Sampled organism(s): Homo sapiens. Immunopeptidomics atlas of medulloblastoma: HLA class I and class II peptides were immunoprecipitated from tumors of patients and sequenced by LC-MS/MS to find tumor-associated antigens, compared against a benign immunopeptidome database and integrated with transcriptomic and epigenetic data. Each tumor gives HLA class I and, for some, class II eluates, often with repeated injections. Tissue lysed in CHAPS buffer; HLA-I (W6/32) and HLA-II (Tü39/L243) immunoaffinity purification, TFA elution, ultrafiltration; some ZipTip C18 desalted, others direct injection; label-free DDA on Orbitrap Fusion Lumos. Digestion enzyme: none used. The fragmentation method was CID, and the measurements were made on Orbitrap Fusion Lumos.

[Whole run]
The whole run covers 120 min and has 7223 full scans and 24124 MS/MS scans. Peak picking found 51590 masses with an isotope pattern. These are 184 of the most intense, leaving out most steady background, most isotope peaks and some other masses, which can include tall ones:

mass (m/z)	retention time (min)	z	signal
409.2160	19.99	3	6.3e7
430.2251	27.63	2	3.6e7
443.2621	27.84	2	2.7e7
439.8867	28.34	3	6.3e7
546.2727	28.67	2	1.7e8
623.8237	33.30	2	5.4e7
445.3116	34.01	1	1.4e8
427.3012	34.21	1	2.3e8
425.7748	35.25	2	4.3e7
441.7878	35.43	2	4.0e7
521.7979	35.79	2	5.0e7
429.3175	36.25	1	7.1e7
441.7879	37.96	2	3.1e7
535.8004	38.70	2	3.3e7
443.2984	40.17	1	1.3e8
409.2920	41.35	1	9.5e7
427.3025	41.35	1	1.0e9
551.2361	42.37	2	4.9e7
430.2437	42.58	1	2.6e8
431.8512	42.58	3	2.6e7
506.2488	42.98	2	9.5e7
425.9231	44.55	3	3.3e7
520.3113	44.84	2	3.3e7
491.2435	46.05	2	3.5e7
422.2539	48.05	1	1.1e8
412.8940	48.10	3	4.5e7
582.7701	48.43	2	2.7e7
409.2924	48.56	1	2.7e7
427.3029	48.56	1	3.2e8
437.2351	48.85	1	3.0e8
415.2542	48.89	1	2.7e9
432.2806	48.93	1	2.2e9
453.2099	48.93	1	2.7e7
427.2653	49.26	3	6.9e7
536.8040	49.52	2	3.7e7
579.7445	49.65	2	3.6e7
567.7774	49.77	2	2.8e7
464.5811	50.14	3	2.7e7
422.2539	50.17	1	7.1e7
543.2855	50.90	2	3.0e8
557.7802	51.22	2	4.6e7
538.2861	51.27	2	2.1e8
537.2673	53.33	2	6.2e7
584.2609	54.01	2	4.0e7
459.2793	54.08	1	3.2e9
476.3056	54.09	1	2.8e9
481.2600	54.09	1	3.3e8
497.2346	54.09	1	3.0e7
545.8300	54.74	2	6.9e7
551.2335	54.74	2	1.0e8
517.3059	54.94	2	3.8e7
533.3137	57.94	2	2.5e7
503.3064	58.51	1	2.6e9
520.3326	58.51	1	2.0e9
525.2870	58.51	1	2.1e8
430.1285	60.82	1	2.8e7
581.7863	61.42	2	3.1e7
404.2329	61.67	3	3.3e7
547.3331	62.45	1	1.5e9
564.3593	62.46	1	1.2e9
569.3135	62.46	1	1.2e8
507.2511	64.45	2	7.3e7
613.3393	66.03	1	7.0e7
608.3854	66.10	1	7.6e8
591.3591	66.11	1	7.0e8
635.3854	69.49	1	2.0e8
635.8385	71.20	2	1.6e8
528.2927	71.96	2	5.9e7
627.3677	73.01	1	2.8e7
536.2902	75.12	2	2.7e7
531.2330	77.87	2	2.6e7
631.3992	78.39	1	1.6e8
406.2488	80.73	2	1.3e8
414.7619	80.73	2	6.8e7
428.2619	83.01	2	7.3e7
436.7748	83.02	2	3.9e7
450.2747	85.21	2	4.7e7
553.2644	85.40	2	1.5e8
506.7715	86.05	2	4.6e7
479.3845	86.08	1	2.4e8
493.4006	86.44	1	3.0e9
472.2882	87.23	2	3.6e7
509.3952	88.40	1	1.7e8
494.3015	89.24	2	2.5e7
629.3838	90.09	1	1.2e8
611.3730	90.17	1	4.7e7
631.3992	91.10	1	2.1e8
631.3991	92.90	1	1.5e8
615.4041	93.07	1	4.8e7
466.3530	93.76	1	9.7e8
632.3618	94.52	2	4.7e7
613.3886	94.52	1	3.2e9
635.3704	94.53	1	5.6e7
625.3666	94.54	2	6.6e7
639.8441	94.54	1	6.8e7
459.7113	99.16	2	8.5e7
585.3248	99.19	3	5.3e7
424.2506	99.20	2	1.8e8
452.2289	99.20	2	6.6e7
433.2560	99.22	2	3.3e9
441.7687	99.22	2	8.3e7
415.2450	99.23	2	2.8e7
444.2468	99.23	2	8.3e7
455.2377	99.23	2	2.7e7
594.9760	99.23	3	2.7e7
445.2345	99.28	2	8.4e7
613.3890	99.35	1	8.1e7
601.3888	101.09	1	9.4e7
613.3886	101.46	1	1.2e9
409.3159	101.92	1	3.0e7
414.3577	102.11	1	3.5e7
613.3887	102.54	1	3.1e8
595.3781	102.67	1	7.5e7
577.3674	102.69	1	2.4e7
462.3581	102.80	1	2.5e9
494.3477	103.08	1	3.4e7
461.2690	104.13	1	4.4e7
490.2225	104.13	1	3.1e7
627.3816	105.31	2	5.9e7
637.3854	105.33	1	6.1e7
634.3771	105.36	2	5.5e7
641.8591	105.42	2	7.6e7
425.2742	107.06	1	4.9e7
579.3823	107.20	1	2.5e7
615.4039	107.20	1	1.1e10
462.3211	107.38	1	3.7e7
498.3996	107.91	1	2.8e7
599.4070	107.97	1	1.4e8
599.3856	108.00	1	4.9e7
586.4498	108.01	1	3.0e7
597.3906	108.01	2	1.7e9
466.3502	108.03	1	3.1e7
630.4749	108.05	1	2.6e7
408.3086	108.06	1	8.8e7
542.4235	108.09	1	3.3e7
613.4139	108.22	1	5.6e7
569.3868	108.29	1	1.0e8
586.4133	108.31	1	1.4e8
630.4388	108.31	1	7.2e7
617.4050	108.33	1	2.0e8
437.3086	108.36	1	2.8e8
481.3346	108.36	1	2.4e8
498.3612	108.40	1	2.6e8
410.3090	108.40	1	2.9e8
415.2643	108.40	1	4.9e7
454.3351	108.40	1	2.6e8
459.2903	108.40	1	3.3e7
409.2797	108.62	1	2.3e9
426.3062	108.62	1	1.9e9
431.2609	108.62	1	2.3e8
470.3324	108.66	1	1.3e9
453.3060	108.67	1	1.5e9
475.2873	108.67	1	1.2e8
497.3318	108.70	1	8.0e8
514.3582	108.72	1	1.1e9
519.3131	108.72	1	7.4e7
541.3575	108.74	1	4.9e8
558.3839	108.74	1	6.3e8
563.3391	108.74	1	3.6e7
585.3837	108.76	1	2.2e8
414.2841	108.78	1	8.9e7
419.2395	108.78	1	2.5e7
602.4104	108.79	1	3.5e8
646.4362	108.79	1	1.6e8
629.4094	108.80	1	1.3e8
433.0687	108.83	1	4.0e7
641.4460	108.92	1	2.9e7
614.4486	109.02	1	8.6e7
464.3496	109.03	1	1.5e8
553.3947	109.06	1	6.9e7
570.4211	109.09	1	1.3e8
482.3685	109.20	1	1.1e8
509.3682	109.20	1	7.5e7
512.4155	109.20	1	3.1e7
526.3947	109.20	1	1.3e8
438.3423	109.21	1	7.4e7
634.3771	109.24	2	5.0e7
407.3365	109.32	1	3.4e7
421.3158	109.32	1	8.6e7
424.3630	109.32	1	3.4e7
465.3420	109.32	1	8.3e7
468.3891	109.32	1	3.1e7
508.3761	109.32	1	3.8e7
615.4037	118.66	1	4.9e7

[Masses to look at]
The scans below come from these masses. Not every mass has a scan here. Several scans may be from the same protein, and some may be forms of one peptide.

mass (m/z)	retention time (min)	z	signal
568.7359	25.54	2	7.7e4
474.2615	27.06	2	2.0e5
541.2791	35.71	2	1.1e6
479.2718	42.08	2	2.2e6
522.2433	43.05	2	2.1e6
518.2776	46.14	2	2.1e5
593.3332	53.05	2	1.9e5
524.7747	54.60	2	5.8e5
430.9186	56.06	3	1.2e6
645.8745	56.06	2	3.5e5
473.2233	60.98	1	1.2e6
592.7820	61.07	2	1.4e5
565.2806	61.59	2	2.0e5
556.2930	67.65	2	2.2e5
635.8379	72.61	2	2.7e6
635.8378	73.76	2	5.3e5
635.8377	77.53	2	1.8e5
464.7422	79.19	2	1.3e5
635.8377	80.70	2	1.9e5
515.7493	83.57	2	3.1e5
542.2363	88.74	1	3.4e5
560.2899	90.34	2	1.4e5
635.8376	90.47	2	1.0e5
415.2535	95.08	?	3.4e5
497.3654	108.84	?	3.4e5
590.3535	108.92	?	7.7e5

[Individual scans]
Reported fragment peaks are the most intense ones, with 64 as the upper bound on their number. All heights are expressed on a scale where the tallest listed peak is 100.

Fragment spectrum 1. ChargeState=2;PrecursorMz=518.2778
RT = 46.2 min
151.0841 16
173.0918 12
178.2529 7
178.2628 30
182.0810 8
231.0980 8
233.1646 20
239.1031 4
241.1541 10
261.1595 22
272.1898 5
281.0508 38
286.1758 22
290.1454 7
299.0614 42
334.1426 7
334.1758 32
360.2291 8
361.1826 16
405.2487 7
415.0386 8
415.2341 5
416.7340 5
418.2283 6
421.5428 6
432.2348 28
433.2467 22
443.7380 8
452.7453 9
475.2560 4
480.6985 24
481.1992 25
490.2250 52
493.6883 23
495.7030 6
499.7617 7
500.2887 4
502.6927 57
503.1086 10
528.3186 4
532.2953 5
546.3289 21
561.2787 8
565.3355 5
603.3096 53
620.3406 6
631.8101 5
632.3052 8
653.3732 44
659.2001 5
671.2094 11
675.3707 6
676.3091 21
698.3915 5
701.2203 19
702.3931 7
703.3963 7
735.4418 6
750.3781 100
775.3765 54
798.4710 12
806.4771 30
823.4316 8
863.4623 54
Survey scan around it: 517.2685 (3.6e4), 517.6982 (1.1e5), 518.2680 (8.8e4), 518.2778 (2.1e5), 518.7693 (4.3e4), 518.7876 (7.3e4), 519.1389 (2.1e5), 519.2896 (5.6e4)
Best hit: TAIFIEADR
Estimated confidence: 0.99
Annotated peaks: 750.3781 y6, 863.4623 y7, 603.3096 y5, 490.2250 y4, 432.2348 y7^2, 286.1758 b3, 433.2467 b4, 546.3289 b5, 361.1826 y3, 173.0918 b2, 290.1454 y2, 405.2487 a4, 675.3707 b6, 415.2341 b4-H2O, 528.3186 b5-H2O
Likely co-fragmented peptide: TEAGLKVVGY, charge 2, m/z 518.79; its peaks: 182.0810 y1, 231.0980 b2, 239.1031 y2, 565.3355 y5, 735.4418 y7, 798.4710 b8, 806.4771 y8

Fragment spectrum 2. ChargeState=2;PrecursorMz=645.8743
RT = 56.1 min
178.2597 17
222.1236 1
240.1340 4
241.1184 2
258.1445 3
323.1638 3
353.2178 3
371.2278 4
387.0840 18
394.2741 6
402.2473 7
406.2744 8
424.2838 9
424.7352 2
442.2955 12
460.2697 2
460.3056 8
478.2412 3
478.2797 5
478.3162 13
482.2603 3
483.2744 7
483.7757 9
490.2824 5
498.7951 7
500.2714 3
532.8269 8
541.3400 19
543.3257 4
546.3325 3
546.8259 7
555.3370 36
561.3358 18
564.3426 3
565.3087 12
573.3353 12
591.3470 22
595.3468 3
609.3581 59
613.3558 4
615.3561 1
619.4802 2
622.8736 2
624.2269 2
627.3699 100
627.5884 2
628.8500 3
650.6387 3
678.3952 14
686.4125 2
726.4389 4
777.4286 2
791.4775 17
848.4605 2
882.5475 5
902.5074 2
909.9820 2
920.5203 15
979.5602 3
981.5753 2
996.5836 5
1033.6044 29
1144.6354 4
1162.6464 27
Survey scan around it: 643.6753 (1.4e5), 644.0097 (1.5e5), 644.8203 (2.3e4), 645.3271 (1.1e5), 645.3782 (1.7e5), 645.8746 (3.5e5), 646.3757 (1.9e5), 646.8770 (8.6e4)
Best hit: KEIEILRNLY
Estimated confidence: 0.99
Annotated peaks: 555.3370 b9^2, 1033.6044 y8, 1162.6464 y9, 791.4775 y6, 920.5203 y7, 678.3952 y5, 565.3087 y4, 546.8259 b9-NH3^2, 498.7951 b8^2, 490.2824 b8-NH3^2, 996.5836 b8, 882.5475 b7, 726.4389 b6, 371.2278 b3, 613.3558 b5, 240.1340 b2-H2O, 1144.6354 y9-H2O, 258.1445 b2, 979.5602 b8-NH3, 482.2603 b4-H2O, 595.3468 b5-H2O, 546.3325 b9-H2O^2, 500.2714 b4, 353.2178 b3-H2O, 241.1184 b2-NH3, 902.5074 y7-H2O

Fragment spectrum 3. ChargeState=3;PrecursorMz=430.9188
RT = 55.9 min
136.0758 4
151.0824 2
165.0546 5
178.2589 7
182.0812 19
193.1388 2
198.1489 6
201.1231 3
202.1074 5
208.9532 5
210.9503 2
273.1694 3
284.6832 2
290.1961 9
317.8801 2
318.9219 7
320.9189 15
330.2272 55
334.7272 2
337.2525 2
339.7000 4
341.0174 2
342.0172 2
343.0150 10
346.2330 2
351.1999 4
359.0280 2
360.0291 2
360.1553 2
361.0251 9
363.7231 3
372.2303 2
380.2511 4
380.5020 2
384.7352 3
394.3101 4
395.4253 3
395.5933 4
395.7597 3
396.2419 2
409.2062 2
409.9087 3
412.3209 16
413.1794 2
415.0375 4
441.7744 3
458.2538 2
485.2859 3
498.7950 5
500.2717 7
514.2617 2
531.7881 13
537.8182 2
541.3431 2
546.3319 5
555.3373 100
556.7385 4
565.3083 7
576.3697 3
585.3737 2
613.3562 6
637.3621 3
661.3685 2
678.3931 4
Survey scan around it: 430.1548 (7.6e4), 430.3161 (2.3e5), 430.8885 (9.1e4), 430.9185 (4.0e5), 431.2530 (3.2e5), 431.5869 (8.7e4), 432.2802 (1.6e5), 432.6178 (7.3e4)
Same neutral mass as scan 2, at another charge and at about the same time. The peaks in common include that scan's b4, b5, b8^2, b9^2, y4 and y5.
Best hit: KEIEILRNLY
Estimated confidence: 0.98
Annotated peaks: 555.3373 b9^2, 182.0812 y1, 500.2717 b4, 565.3083 y4, 613.3562 b5, 546.3319 b9-H2O^2, 498.7950 b8^2, 136.0758 imm. Y, 339.7000 y5^2, 678.3931 y5, 441.7744 b7^2, 363.7231 b6^2, 409.2062 y3, 396.2419 y6^2, 661.3685 y5-NH3

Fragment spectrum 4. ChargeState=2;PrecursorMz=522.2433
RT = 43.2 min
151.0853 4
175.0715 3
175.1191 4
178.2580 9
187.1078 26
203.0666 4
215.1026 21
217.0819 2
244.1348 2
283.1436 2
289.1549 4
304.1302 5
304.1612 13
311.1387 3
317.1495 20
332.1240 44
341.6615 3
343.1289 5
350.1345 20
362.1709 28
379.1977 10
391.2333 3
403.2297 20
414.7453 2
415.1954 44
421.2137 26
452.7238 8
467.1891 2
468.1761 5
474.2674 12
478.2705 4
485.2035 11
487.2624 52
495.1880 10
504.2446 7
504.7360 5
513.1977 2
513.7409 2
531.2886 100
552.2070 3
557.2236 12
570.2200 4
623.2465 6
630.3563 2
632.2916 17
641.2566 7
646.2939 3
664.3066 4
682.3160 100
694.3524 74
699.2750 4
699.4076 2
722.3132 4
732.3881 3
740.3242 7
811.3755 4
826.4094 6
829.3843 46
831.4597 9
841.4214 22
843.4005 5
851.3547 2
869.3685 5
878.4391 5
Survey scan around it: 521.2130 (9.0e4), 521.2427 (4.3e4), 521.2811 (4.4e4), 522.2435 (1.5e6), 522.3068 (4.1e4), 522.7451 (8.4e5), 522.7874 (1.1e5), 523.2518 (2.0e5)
Best hit: DSFYGAVER
Estimated confidence: 0.99
Annotated peaks: 531.2886 y5, 694.3524 y6, 332.1240 b3-H2O, 421.2137 y7^2, 841.4214 y7, 403.2297 y3, 350.1345 b3, 304.1612 y2, 474.2674 y4, 485.2035 a4, 495.1880 b4-H2O, 740.3242 b7, 641.2566 b6, 623.2465 b6-H2O, 869.3685 b8, 570.2200 b5, 203.0666 b2, 175.1191 y1, 722.3132 b7-H2O, 552.2070 b5-H2O, 175.0715 a2, 311.1387 int. FY, 851.3547 b8-H2O, 283.1436 int. FY-CO, 513.1977 b4

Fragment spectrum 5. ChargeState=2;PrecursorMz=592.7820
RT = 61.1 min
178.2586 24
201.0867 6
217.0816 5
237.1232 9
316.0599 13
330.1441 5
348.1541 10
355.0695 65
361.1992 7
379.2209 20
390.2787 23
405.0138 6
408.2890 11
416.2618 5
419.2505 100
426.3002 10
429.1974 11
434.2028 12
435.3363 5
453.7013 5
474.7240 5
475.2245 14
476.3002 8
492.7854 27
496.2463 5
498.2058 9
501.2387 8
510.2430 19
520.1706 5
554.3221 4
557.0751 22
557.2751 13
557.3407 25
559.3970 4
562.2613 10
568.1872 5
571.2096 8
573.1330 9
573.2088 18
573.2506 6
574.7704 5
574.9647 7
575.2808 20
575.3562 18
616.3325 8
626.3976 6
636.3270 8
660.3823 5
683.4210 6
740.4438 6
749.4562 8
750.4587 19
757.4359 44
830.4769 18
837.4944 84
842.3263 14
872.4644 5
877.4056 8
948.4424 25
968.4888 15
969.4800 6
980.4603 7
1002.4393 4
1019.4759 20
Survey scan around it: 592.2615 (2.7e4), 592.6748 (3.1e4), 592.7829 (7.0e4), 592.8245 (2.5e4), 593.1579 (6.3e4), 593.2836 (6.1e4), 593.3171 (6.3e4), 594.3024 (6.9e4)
Best hit: SEFDERIAAF
Estimated confidence: 0.90
Annotated peaks: 948.4424 b8, 1019.4759 b9, 510.2430 b9^2, 968.4888 y8, 237.1232 y2, 877.4056 b7, 501.2387 b9-H2O^2, 217.0816 b2, 474.7240 b8^2

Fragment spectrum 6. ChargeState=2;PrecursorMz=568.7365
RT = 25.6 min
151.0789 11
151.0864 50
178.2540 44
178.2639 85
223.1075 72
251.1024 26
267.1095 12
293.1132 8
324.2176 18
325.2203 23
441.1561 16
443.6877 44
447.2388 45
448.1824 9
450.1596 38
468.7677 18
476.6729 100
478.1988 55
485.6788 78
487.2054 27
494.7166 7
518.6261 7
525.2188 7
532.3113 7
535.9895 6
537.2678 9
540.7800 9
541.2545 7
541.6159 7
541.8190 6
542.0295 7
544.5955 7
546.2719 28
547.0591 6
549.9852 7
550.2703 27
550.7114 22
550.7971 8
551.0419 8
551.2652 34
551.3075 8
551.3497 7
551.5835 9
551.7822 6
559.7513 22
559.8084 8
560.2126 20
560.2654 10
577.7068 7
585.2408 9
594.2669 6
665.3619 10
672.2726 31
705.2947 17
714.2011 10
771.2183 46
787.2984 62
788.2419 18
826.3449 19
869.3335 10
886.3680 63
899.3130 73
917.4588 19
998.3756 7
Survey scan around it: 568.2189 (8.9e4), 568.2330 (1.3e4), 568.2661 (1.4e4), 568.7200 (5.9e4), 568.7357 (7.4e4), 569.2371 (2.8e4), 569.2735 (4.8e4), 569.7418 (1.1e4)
Best hit: SYVDSHHEY
Estimated confidence: 0.99
Annotated peaks: 223.1075 a2, 886.3680 y7, 787.2984 y6, 478.1988 b8^2, 443.6877 y7^2, 672.2726 y5, 251.1024 b2, 826.3449 b7, 585.2408 y4, 448.1824 y3, 293.1132 y2-H2O, 525.2188 y8^2

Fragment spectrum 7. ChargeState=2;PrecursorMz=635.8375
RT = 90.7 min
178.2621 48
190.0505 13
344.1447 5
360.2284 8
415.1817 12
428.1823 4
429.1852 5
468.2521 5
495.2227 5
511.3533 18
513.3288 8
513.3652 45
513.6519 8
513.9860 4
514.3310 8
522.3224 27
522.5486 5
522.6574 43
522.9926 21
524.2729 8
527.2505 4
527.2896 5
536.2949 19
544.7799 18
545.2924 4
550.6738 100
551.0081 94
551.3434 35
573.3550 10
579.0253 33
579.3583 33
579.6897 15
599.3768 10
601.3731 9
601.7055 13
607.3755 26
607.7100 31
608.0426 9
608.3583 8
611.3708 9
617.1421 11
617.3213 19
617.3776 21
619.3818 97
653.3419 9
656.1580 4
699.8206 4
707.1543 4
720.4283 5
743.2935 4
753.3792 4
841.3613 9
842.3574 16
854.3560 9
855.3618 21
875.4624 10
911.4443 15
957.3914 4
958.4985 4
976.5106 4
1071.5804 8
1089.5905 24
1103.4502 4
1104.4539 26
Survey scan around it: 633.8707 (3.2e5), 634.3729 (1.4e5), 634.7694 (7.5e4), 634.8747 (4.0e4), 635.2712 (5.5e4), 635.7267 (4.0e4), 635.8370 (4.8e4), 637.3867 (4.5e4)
Best hit: VFIGTGATGATLY
Estimated confidence: 0.90
Annotated peaks: 1089.5905 b12, 911.4443 y10, 875.4624 b10, 524.2729 y5, 360.2284 b3, 1071.5804 b12-H2O, 753.3792 y8, 958.4985 b11-H2O, 976.5106 b11

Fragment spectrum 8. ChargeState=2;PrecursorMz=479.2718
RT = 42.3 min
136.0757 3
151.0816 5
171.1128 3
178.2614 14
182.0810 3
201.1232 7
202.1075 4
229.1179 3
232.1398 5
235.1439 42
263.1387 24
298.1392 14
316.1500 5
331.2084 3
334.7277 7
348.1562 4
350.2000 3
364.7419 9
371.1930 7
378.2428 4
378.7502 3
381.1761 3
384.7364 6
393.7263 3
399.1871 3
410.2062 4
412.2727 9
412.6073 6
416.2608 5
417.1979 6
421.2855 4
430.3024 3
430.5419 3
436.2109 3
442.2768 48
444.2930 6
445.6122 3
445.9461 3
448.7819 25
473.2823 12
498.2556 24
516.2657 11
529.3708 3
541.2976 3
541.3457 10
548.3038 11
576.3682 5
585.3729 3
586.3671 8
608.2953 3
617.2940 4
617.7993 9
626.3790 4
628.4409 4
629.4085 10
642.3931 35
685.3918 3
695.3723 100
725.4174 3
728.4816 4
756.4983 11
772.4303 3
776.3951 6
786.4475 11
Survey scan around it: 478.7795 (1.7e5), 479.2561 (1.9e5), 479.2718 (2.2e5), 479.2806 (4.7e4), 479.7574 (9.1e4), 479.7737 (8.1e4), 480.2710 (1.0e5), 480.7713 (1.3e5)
Best hit: DSITVPVAR
Estimated confidence: 0.98
Annotated peaks: 442.2768 y4, 642.3931 y6, 498.2556 b5-H2O, 298.1392 b3-H2O, 516.2657 b5, 541.3457 y5, 417.1979 b4, 316.1500 b3, 378.2428 y7^2, 399.1871 b4-H2O

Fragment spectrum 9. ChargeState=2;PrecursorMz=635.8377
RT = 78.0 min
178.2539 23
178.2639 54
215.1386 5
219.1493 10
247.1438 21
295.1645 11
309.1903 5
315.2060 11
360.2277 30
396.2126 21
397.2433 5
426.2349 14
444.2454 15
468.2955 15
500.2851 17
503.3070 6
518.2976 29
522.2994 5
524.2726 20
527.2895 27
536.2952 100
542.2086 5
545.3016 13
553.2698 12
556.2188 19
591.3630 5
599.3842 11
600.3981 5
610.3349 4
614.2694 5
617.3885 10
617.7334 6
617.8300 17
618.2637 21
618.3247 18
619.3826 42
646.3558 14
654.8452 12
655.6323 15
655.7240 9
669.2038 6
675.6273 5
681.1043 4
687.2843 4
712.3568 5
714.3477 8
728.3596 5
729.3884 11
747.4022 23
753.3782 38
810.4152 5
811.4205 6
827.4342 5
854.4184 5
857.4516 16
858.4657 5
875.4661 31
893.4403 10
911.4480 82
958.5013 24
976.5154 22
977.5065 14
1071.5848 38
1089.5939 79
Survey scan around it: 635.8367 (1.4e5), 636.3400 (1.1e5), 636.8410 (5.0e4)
The same precursor as scan 7, but 13 min earlier. The peaks in common include scan 7's b3, b10, b11, b12, y5, y8 and y10.
Best hit: VFIGTGATGATLY
Estimated confidence: 0.99
Annotated peaks: 911.4480 y10, 1089.5939 b12, 1071.5848 b12-H2O, 753.3782 y8, 875.4661 b10, 360.2277 b3, 518.2976 b5, 958.5013 b11-H2O, 747.4022 b8, 976.5154 b11, 396.2126 y3, 247.1438 b2, 524.2726 y5, 500.2851 b5-H2O, 857.4516 b10-H2O, 646.3558 b7, 295.1645 y2, 729.3884 b8-H2O, 893.4403 y10-H2O, 219.1493 a2, 215.1386 int. TL, 854.4184 y9

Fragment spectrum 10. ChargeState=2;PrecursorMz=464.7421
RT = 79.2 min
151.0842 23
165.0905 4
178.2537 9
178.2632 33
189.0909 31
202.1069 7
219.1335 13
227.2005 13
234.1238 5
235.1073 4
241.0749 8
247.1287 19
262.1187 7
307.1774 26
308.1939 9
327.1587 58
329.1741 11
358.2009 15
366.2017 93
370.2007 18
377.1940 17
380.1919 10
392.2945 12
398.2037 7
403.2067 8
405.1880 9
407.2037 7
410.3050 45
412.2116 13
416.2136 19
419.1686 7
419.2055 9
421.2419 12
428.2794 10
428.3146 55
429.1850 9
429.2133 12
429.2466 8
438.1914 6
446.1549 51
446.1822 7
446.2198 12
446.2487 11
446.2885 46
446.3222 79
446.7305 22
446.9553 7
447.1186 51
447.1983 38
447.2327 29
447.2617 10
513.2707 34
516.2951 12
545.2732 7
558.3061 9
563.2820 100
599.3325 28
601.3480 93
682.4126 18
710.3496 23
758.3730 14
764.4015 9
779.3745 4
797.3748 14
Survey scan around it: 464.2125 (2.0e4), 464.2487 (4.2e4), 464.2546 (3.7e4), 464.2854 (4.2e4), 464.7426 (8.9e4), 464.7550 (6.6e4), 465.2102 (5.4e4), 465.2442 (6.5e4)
Best hit: AVSSAFFSL
Estimated confidence: 0.99
Annotated peaks: 563.2820 b6, 366.2017 y3, 513.2707 y4, 710.3496 b7, 416.2136 b5, 797.3748 b8, 758.3730 y7, 219.1335 y2, 545.2732 b6-H2O, 398.2037 b5-H2O, 779.3745 b8-H2O

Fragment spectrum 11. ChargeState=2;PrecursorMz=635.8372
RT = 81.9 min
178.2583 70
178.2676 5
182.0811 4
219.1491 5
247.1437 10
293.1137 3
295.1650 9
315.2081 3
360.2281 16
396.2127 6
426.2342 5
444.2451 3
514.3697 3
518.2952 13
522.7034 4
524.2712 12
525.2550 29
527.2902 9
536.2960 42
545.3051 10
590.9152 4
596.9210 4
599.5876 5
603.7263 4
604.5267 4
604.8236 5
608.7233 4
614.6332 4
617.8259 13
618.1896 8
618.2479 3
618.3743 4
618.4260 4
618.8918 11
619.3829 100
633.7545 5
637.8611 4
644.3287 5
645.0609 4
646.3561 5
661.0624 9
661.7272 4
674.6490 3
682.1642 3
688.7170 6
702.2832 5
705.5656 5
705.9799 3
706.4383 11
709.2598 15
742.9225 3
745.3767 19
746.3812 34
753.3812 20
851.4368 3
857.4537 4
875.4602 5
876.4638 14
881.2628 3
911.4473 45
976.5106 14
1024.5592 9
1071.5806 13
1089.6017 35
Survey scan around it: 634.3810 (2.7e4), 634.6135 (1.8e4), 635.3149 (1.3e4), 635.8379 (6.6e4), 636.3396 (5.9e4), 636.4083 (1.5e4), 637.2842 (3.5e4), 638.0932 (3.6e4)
Same precursor as scan 7, but 9 min earlier. The peaks in common include that scan's b3, b10, b11, b12, y5, y8 and y10.
Best hit: VFIGTGATGATLY
Estimated confidence: 0.99
Annotated peaks: 911.4473 y10, 1089.6017 b12, 753.3812 y8, 360.2281 b3, 976.5106 b11, 518.2952 b5, 1071.5806 b12-H2O, 524.2712 y5, 247.1437 b2, 295.1650 y2, 396.2127 y3, 646.3561 b7, 875.4602 b10, 219.1491 a2, 182.0811 y1, 857.4537 b10-H2O

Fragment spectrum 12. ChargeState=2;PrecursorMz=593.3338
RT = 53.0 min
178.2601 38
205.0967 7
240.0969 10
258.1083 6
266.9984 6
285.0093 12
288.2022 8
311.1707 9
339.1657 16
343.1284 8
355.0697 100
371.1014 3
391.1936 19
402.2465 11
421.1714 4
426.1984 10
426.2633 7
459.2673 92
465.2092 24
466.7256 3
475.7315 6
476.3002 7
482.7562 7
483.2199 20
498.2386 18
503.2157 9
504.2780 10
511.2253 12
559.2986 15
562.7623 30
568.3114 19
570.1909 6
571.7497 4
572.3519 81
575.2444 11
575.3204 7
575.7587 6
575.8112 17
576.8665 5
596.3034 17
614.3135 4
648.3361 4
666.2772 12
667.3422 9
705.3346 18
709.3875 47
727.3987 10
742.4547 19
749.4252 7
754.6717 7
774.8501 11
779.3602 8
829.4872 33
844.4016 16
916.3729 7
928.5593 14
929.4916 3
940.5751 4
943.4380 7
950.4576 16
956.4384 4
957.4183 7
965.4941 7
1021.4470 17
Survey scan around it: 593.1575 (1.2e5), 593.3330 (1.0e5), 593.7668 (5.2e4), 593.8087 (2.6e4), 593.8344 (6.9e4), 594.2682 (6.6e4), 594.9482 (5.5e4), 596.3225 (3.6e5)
Best hit: EQVSGIIGNLR
Estimated confidence: 0.99
Annotated peaks: 459.2673 y4, 572.3519 y5, 709.3875 b7-H2O, 829.4872 y8, 483.2199 b5-H2O, 742.4547 y7, 596.3034 b6-H2O, 339.1657 b3-H2O, 928.5593 y9, 402.2465 y3, 426.1984 b4-H2O, 240.0969 b2-H2O, 727.3987 b7, 288.2022 y2, 258.1083 b2, 614.3135 b6

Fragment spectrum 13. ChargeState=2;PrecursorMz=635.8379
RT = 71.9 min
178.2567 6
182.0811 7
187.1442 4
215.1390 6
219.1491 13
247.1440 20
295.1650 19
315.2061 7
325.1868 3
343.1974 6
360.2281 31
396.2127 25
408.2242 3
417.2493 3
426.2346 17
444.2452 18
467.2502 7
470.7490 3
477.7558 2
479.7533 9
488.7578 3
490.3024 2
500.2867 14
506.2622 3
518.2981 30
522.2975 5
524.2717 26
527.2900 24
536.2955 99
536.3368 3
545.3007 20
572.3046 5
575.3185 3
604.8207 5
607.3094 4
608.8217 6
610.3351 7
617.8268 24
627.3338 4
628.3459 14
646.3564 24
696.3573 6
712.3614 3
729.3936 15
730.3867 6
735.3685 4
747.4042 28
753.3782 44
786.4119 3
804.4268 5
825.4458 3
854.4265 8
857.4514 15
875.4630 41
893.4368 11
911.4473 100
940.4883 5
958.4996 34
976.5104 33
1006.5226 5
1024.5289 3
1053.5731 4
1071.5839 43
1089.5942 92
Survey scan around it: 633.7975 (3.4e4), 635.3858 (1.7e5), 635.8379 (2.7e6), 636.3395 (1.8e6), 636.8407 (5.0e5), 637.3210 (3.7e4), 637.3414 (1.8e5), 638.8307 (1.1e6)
The same precursor as scan 9, but 6 min earlier. The peaks in common include scan 9's b11, b12, y2, y3, y5, y8, y9 and y10.
Best hit: VFIGTGATGATLY
Estimated confidence: 0.99
Annotated peaks: 911.4473 y10, 1089.5942 b12, 753.3782 y8, 1071.5839 b12-H2O, 875.4630 b10, 958.4996 b11-H2O, 976.5104 b11, 360.2281 b3, 518.2981 b5, 747.4042 b8, 524.2717 y5, 396.2127 y3, 646.3564 b7, 247.1440 b2, 295.1650 y2, 729.3936 b8-H2O, 857.4514 b10-H2O, 628.3459 b7-H2O, 500.2867 b5-H2O, 219.1491 a2, 893.4368 y10-H2O, 854.4265 y9, 182.0811 y1, 467.2502 y4, 343.1974 int. GATL, 696.3573 y7, 215.1390 int. TL, 1006.5226 y11-H2O, 804.4268 b9, 187.1442 int. TL-CO, 735.3685 y8-H2O, 607.3094 y6-H2O, 417.2493 b4, 786.4119 b9-H2O, 575.3185 b6, 506.2622 y5-H2O, 1024.5289 y11, 490.3024 a5

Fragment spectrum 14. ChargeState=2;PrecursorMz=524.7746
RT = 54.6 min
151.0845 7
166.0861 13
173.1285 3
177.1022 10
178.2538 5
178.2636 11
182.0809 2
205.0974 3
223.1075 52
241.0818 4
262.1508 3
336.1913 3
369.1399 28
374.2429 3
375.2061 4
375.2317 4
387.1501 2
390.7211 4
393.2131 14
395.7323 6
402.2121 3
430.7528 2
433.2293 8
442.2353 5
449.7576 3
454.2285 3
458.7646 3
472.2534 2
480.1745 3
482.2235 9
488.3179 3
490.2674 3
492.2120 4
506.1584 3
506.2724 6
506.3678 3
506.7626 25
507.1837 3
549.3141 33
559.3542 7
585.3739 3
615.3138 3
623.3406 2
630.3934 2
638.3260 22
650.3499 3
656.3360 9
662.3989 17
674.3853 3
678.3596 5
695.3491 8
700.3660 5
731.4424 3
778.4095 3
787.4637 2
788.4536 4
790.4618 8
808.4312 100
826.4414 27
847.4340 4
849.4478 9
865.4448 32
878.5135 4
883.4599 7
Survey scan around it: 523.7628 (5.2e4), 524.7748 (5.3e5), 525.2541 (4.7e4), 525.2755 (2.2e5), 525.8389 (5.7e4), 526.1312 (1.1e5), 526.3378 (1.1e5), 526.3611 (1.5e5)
Best hit: EEQLRGLGF
Estimated confidence: 0.99
Annotated peaks: 808.4312 b7-H2O, 223.1075 y2, 549.3141 y5, 865.4448 b8-H2O, 369.1399 b3-H2O, 826.4414 b7, 638.3260 b5-H2O, 662.3989 y6, 393.2131 y4, 166.0861 y1, 482.2235 b4-H2O, 656.3360 b5, 790.4618 y7, 695.3491 b6-H2O, 433.2293 b8-H2O^2, 883.4599 b8, 395.7323 y7^2, 442.2353 b8^2, 241.0818 b2-H2O, 336.1913 y3, 205.0974 y2-H2O, 387.1501 b3

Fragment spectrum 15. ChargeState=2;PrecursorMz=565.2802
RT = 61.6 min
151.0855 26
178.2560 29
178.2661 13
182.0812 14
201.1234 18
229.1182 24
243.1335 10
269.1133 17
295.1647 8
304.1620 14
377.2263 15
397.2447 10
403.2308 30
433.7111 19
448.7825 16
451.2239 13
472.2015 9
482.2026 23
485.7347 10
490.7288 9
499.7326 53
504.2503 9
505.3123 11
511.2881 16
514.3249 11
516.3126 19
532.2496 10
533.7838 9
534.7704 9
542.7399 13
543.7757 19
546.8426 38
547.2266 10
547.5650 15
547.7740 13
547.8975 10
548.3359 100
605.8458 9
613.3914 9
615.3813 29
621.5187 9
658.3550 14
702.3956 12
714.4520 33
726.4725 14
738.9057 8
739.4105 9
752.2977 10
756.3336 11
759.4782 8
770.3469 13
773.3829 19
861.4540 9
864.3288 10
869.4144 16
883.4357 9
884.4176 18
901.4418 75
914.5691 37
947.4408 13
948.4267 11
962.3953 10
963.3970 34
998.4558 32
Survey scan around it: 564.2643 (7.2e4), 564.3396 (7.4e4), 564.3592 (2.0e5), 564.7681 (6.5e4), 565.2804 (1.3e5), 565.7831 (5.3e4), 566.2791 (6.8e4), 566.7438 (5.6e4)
Best hit: VEQDFHLEI
Estimated confidence: 0.99
Annotated peaks: 901.4418 y7, 499.7326 b8^2, 998.4558 b8, 229.1182 b2, 773.3829 y6, 884.4176 y7-NH3, 201.1234 a2, 511.2881 y4, 869.4144 b7, 658.3550 y5, 451.2239 y7^2, 756.3336 b6, 243.1335 y2-H2O, 472.2015 b4, 490.7288 b8-H2O^2, 883.4357 y7-H2O

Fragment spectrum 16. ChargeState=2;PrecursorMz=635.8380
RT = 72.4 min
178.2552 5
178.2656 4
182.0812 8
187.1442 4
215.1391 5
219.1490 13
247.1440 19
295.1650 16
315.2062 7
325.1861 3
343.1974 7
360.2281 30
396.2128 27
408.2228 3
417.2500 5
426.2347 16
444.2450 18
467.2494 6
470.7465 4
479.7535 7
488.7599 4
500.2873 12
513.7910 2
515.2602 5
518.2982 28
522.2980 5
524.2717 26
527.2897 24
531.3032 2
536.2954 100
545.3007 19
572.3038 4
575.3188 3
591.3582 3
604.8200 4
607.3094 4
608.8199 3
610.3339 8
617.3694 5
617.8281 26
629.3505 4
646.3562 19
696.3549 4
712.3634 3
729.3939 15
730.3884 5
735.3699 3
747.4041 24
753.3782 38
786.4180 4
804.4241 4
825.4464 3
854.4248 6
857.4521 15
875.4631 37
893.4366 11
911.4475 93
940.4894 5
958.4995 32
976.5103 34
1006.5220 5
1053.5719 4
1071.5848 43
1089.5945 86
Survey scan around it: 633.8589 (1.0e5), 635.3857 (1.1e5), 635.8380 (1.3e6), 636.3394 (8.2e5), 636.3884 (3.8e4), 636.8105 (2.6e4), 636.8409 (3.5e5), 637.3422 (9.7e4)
The same precursor as scan 13 and at about the same time. Shared peaks include scan 13's y2, y3, y4, y5, y7, y8, y9 and y10.
Best hit: VFIGTGATGATLY
Estimated confidence: 0.99
Annotated peaks: 911.4475 y10, 1089.5945 b12, 1071.5848 b12-H2O, 753.3782 y8, 875.4631 b10, 976.5103 b11, 958.4995 b11-H2O, 360.2281 b3, 518.2982 b5, 396.2128 y3, 524.2717 y5, 747.4041 b8, 646.3562 b7, 247.1440 b2, 295.1650 y2, 857.4521 b10-H2O, 729.3939 b8-H2O, 219.1490 a2, 500.2873 b5-H2O, 893.4366 y10-H2O, 182.0812 y1, 343.1974 int. GATL, 854.4248 y9, 467.2494 y4, 215.1391 int. TL, 1006.5220 y11-H2O, 417.2500 b4, 607.3094 y6-H2O, 804.4241 b9, 696.3549 y7, 187.1442 int. TL-CO, 786.4180 b9-H2O, 735.3699 y8-H2O, 575.3188 b6

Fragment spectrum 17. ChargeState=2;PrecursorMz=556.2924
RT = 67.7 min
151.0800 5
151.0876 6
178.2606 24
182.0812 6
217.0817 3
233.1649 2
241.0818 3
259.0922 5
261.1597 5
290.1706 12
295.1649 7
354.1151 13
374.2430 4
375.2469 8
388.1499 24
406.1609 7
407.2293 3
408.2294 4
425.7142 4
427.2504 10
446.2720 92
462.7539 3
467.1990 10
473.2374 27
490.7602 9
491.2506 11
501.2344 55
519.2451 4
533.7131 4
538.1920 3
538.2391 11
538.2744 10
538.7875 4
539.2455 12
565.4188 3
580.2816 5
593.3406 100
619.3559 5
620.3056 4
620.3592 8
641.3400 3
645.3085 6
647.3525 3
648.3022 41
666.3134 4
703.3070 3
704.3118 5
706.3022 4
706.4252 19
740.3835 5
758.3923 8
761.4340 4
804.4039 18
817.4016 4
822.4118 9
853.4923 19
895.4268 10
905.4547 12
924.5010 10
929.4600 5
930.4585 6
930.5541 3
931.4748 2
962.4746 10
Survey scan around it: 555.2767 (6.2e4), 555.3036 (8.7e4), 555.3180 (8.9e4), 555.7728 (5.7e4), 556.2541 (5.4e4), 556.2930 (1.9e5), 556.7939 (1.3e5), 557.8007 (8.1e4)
Best hit: EEFLFRTGL
Estimated confidence: 0.99
Annotated peaks: 593.3406 y5, 446.2720 y4, 501.2344 b4-H2O, 648.3022 b5-H2O, 388.1499 b3-H2O, 706.4252 y6, 853.4923 y7, 804.4039 b6-H2O, 290.1706 y3, 905.4547 b7-H2O, 491.2506 a4, 962.4746 b8-H2O, 427.2504 y7^2, 822.4118 b6, 406.1609 b3, 261.1597 int. FL, 259.0922 b2, 519.2451 b4, 408.2294 int. FLF, 666.3134 b5, 241.0818 b2-H2O, 233.1649 int. FL-CO

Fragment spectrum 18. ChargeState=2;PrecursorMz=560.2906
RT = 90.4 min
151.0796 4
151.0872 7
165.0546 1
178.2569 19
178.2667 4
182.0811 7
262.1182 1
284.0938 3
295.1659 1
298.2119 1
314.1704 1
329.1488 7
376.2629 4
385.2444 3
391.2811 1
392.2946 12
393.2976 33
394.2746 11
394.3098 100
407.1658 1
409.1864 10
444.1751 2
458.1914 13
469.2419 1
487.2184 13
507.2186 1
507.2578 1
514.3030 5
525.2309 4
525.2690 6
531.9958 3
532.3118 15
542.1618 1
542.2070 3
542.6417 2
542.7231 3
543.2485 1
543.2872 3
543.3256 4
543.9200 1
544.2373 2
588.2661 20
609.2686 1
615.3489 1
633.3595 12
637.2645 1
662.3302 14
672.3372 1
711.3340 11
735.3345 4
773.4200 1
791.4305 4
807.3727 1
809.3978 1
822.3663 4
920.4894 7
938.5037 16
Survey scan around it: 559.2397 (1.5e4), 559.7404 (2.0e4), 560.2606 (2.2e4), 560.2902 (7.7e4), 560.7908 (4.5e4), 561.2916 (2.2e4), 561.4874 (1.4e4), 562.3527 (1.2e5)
Best hit: ALLSFTSAFY
Estimated confidence: 0.99
Annotated peaks: 588.2661 y5, 938.5037 b9, 532.3118 b5, 487.2184 y4, 633.3595 b6, 182.0811 y1, 920.4894 b9-H2O, 329.1488 y2, 514.3030 b5-H2O, 735.3345 y6, 791.4305 b8, 822.3663 y7, 385.2444 b4, 773.4200 b8-H2O, 615.3489 b6-H2O, 298.2119 b3
Likely co-fragmented peptide: NFFPGVFEY, charge 2, m/z 560.26; its peaks: 262.1182 b2, 409.1864 b3, 458.1914 y3, 662.3302 b6, 711.3340 y6, 809.3978 b7

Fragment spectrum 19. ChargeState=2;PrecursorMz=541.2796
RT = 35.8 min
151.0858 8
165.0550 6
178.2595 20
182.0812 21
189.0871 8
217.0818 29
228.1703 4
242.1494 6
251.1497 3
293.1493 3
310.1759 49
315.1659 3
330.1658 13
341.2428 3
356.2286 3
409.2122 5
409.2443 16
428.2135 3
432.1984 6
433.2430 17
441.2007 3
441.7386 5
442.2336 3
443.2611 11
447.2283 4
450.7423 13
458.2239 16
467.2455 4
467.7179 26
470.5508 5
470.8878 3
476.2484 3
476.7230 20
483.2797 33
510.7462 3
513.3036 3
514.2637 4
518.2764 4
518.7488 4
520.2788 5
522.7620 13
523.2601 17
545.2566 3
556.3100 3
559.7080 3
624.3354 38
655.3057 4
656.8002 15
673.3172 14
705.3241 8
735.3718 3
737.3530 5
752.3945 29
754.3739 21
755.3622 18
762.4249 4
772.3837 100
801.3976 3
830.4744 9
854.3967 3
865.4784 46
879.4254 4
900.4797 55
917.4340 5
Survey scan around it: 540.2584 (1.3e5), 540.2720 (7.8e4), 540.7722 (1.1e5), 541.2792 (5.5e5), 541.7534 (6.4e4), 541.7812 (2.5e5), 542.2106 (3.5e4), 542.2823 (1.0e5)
Best hit: QLESSLNKY
Estimated confidence: 0.60
Other possibilities: something unlisted [0.40]
Annotated peaks: 772.3837 b7, 900.4797 b8, 310.1759 y2, 624.3354 y5, 217.0818 int. ES, 182.0812 y1, 754.3739 b7-H2O, 755.3622 b7-NH3, 458.2239 b4, 330.1658 int. LES, 450.7423 b8^2, 443.2611 int. SLNK, 189.0871 int. ES-CO, 242.1494 b2, 441.7386 b8-H2O^2, 520.2788 y4-NH3, 442.2336 b8-NH3^2, 293.1493 y2-NH3, 356.2286 int. LNK, 315.1659 int. SLN, 441.2007 b4-NH3, 545.2566 b5

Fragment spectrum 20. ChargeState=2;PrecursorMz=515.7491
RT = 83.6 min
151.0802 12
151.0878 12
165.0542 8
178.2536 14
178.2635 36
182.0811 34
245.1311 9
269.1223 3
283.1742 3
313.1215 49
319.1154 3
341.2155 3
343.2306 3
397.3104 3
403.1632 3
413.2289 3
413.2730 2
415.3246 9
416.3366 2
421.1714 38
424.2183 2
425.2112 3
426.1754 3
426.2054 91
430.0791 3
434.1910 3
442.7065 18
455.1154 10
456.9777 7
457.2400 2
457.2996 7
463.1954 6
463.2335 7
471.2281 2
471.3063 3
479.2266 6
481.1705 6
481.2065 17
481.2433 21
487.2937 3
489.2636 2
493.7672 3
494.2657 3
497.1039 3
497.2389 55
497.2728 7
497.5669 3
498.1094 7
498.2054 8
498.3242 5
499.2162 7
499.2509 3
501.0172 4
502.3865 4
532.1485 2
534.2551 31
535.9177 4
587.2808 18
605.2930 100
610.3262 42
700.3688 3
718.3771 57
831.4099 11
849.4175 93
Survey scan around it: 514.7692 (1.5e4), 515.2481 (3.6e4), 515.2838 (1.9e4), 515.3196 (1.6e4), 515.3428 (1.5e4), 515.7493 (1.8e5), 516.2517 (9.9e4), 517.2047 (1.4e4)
Best hit: SFGELALMY
Estimated confidence: 0.99
Annotated peaks: 605.2930 b6, 849.4175 b8, 426.2054 y3, 718.3771 b7, 497.2389 y4, 313.1215 y2, 610.3262 y5, 421.1714 b4, 182.0811 y1, 534.2551 b5, 587.2808 b6-H2O, 831.4099 b8-H2O, 245.1311 int. LM, 403.1632 b4-H2O, 700.3688 b7-H2O

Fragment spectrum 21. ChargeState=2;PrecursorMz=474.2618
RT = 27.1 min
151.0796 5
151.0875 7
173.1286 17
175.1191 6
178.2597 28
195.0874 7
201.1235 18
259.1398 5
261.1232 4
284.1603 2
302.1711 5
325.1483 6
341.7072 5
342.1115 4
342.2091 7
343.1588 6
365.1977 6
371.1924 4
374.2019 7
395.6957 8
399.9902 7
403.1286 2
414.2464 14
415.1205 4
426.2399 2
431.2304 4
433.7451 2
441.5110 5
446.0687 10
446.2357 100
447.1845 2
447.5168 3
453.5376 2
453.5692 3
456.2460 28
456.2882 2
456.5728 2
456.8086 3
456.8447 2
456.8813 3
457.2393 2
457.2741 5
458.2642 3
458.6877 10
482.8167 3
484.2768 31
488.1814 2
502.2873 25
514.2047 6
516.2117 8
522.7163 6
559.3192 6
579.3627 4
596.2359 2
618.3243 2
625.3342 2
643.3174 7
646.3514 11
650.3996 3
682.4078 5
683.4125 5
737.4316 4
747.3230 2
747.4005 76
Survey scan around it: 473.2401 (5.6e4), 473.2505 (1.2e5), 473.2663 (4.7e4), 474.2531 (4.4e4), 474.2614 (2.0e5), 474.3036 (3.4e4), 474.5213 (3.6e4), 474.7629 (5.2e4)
Best hit: TVTSIPSSR
Estimated confidence: 0.99
Annotated peaks: 446.2357 y4, 747.4005 y7, 484.2768 b5-H2O, 502.2873 b5, 201.1235 b2, 173.1286 a2, 646.3514 y6, 374.2019 y7^2, 559.3192 y5, 175.1191 y1, 365.1977 y7-H2O^2, 302.1711 b3, 371.1924 b4-H2O, 284.1603 b3-H2O

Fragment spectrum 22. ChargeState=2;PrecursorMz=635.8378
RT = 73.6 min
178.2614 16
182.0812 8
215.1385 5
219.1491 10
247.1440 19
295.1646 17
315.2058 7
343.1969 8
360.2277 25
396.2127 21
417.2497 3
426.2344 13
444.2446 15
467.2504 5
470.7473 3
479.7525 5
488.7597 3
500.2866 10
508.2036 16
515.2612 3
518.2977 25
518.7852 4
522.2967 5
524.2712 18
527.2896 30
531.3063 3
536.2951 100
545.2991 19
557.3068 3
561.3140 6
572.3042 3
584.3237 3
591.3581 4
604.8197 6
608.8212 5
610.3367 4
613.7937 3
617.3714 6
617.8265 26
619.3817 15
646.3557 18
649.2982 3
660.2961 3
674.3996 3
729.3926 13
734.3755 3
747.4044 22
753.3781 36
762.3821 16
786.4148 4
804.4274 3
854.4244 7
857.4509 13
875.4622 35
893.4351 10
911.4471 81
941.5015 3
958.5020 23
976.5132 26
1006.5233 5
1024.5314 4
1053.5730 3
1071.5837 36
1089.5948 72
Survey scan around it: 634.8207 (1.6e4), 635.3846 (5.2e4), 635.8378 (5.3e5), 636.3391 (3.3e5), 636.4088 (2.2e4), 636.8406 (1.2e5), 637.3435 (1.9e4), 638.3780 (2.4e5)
The same precursor as scan 9, but 4 min earlier. Recurring here: that scan's b11, b12, y2, y3, y5, y8, y9 and y10.
Best hit: VFIGTGATGATLY
Estimated confidence: 0.99
Annotated peaks: 911.4471 y10, 1089.5948 b12, 753.3781 y8, 1071.5837 b12-H2O, 875.4622 b10, 976.5132 b11, 518.2977 b5, 360.2277 b3, 958.5020 b11-H2O, 747.4044 b8, 396.2127 y3, 247.1440 b2, 646.3557 b7, 524.2712 y5, 295.1646 y2, 857.4509 b10-H2O, 729.3926 b8-H2O, 219.1491 a2, 893.4351 y10-H2O, 500.2866 b5-H2O, 182.0812 y1, 343.1969 int. GATL, 854.4244 y9, 215.1385 int. TL, 1006.5233 y11-H2O, 467.2504 y4, 786.4148 b9-H2O, 1024.5314 y11, 804.4274 b9, 417.2497 b4, 557.3068 b6-H2O

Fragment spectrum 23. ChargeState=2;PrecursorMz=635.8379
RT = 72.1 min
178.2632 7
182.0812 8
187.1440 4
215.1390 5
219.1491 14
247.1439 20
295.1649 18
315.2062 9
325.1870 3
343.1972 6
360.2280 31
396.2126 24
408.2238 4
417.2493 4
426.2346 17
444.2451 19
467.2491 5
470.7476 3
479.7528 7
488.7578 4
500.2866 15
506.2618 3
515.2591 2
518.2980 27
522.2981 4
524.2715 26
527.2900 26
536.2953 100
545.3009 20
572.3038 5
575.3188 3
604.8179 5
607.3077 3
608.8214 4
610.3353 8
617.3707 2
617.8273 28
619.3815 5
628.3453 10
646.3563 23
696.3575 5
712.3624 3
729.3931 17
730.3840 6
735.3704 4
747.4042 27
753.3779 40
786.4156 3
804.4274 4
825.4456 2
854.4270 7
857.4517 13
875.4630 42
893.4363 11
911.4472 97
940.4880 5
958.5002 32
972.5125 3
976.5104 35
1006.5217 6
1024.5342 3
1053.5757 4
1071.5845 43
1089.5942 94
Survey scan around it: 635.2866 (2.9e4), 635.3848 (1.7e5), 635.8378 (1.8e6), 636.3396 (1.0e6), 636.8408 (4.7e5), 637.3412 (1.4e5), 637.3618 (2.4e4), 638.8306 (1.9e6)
The same precursor as scan 13 and at about the same time. Shared peaks include that scan's y3, y4, y5, y7, y8, y9, y10 and y11.
Best hit: VFIGTGATGATLY
Estimated confidence: 0.99
Annotated peaks: 911.4472 y10, 1089.5942 b12, 1071.5845 b12-H2O, 875.4630 b10, 753.3779 y8, 976.5104 b11, 958.5002 b11-H2O, 360.2280 b3, 747.4042 b8, 518.2980 b5, 524.2715 y5, 396.2126 y3, 646.3563 b7, 247.1439 b2, 295.1649 y2, 729.3931 b8-H2O, 500.2866 b5-H2O, 219.1491 a2, 857.4517 b10-H2O, 893.4363 y10-H2O, 628.3453 b7-H2O, 182.0812 y1, 854.4270 y9, 1006.5217 y11-H2O, 343.1972 int. GATL, 467.2491 y4, 696.3575 y7, 215.1390 int. TL, 804.4274 b9, 417.2493 b4, 187.1440 int. TL-CO, 735.3704 y8-H2O, 575.3188 b6, 607.3077 y6-H2O, 786.4156 b9-H2O, 1024.5342 y11, 506.2618 y5-H2O

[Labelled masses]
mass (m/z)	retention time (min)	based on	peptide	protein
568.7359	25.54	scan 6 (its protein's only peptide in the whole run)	SYVDSHHEY	ESR2 (rests on one peptide)
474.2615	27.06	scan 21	TVTSIPSSR	MAP1A
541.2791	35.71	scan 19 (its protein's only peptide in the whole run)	QLESSLNKY (uncertain)	PMFBP1, if the peptide is right (rests on one peptide)
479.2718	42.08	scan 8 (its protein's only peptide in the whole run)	DSITVPVAR	AP3B1 (rests on one peptide)
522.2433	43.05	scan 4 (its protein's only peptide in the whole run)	DSFYGAVER	SH3BP2 (rests on one peptide)
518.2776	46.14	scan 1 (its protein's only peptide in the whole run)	TAIFIEADR	SPNS1 (rests on one peptide)
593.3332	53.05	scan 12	EQVSGIIGNLR	SNAP25
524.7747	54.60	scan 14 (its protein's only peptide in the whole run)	EEQLRGLGF	CD209 (rests on one peptide)
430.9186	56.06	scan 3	KEIEILRNLY	JAK1
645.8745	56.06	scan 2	KEIEILRNLY	JAK1
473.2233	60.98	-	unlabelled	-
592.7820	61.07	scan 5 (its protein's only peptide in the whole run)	SEFDERIAAF	HEG1 (rests on one peptide)
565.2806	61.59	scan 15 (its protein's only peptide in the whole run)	VEQDFHLEI	TWF2 (rests on one peptide)
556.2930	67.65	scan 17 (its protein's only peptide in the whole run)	EEFLFRTGL	TBC1D12 (rests on one peptide)
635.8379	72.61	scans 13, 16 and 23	VFIGTGATGATLY	NDUFA4
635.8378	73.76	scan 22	VFIGTGATGATLY	NDUFA4
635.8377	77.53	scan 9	VFIGTGATGATLY	NDUFA4
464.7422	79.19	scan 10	AVSSAFFSL	MYBBP1A
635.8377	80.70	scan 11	VFIGTGATGATLY	NDUFA4
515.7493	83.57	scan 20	SFGELALMY	PRKAR2B (or a close relative)
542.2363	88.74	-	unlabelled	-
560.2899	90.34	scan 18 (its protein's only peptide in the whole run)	ALLSFTSAFY	SERINC3 (rests on one peptide)
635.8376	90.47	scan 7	VFIGTGATGATLY	NDUFA4
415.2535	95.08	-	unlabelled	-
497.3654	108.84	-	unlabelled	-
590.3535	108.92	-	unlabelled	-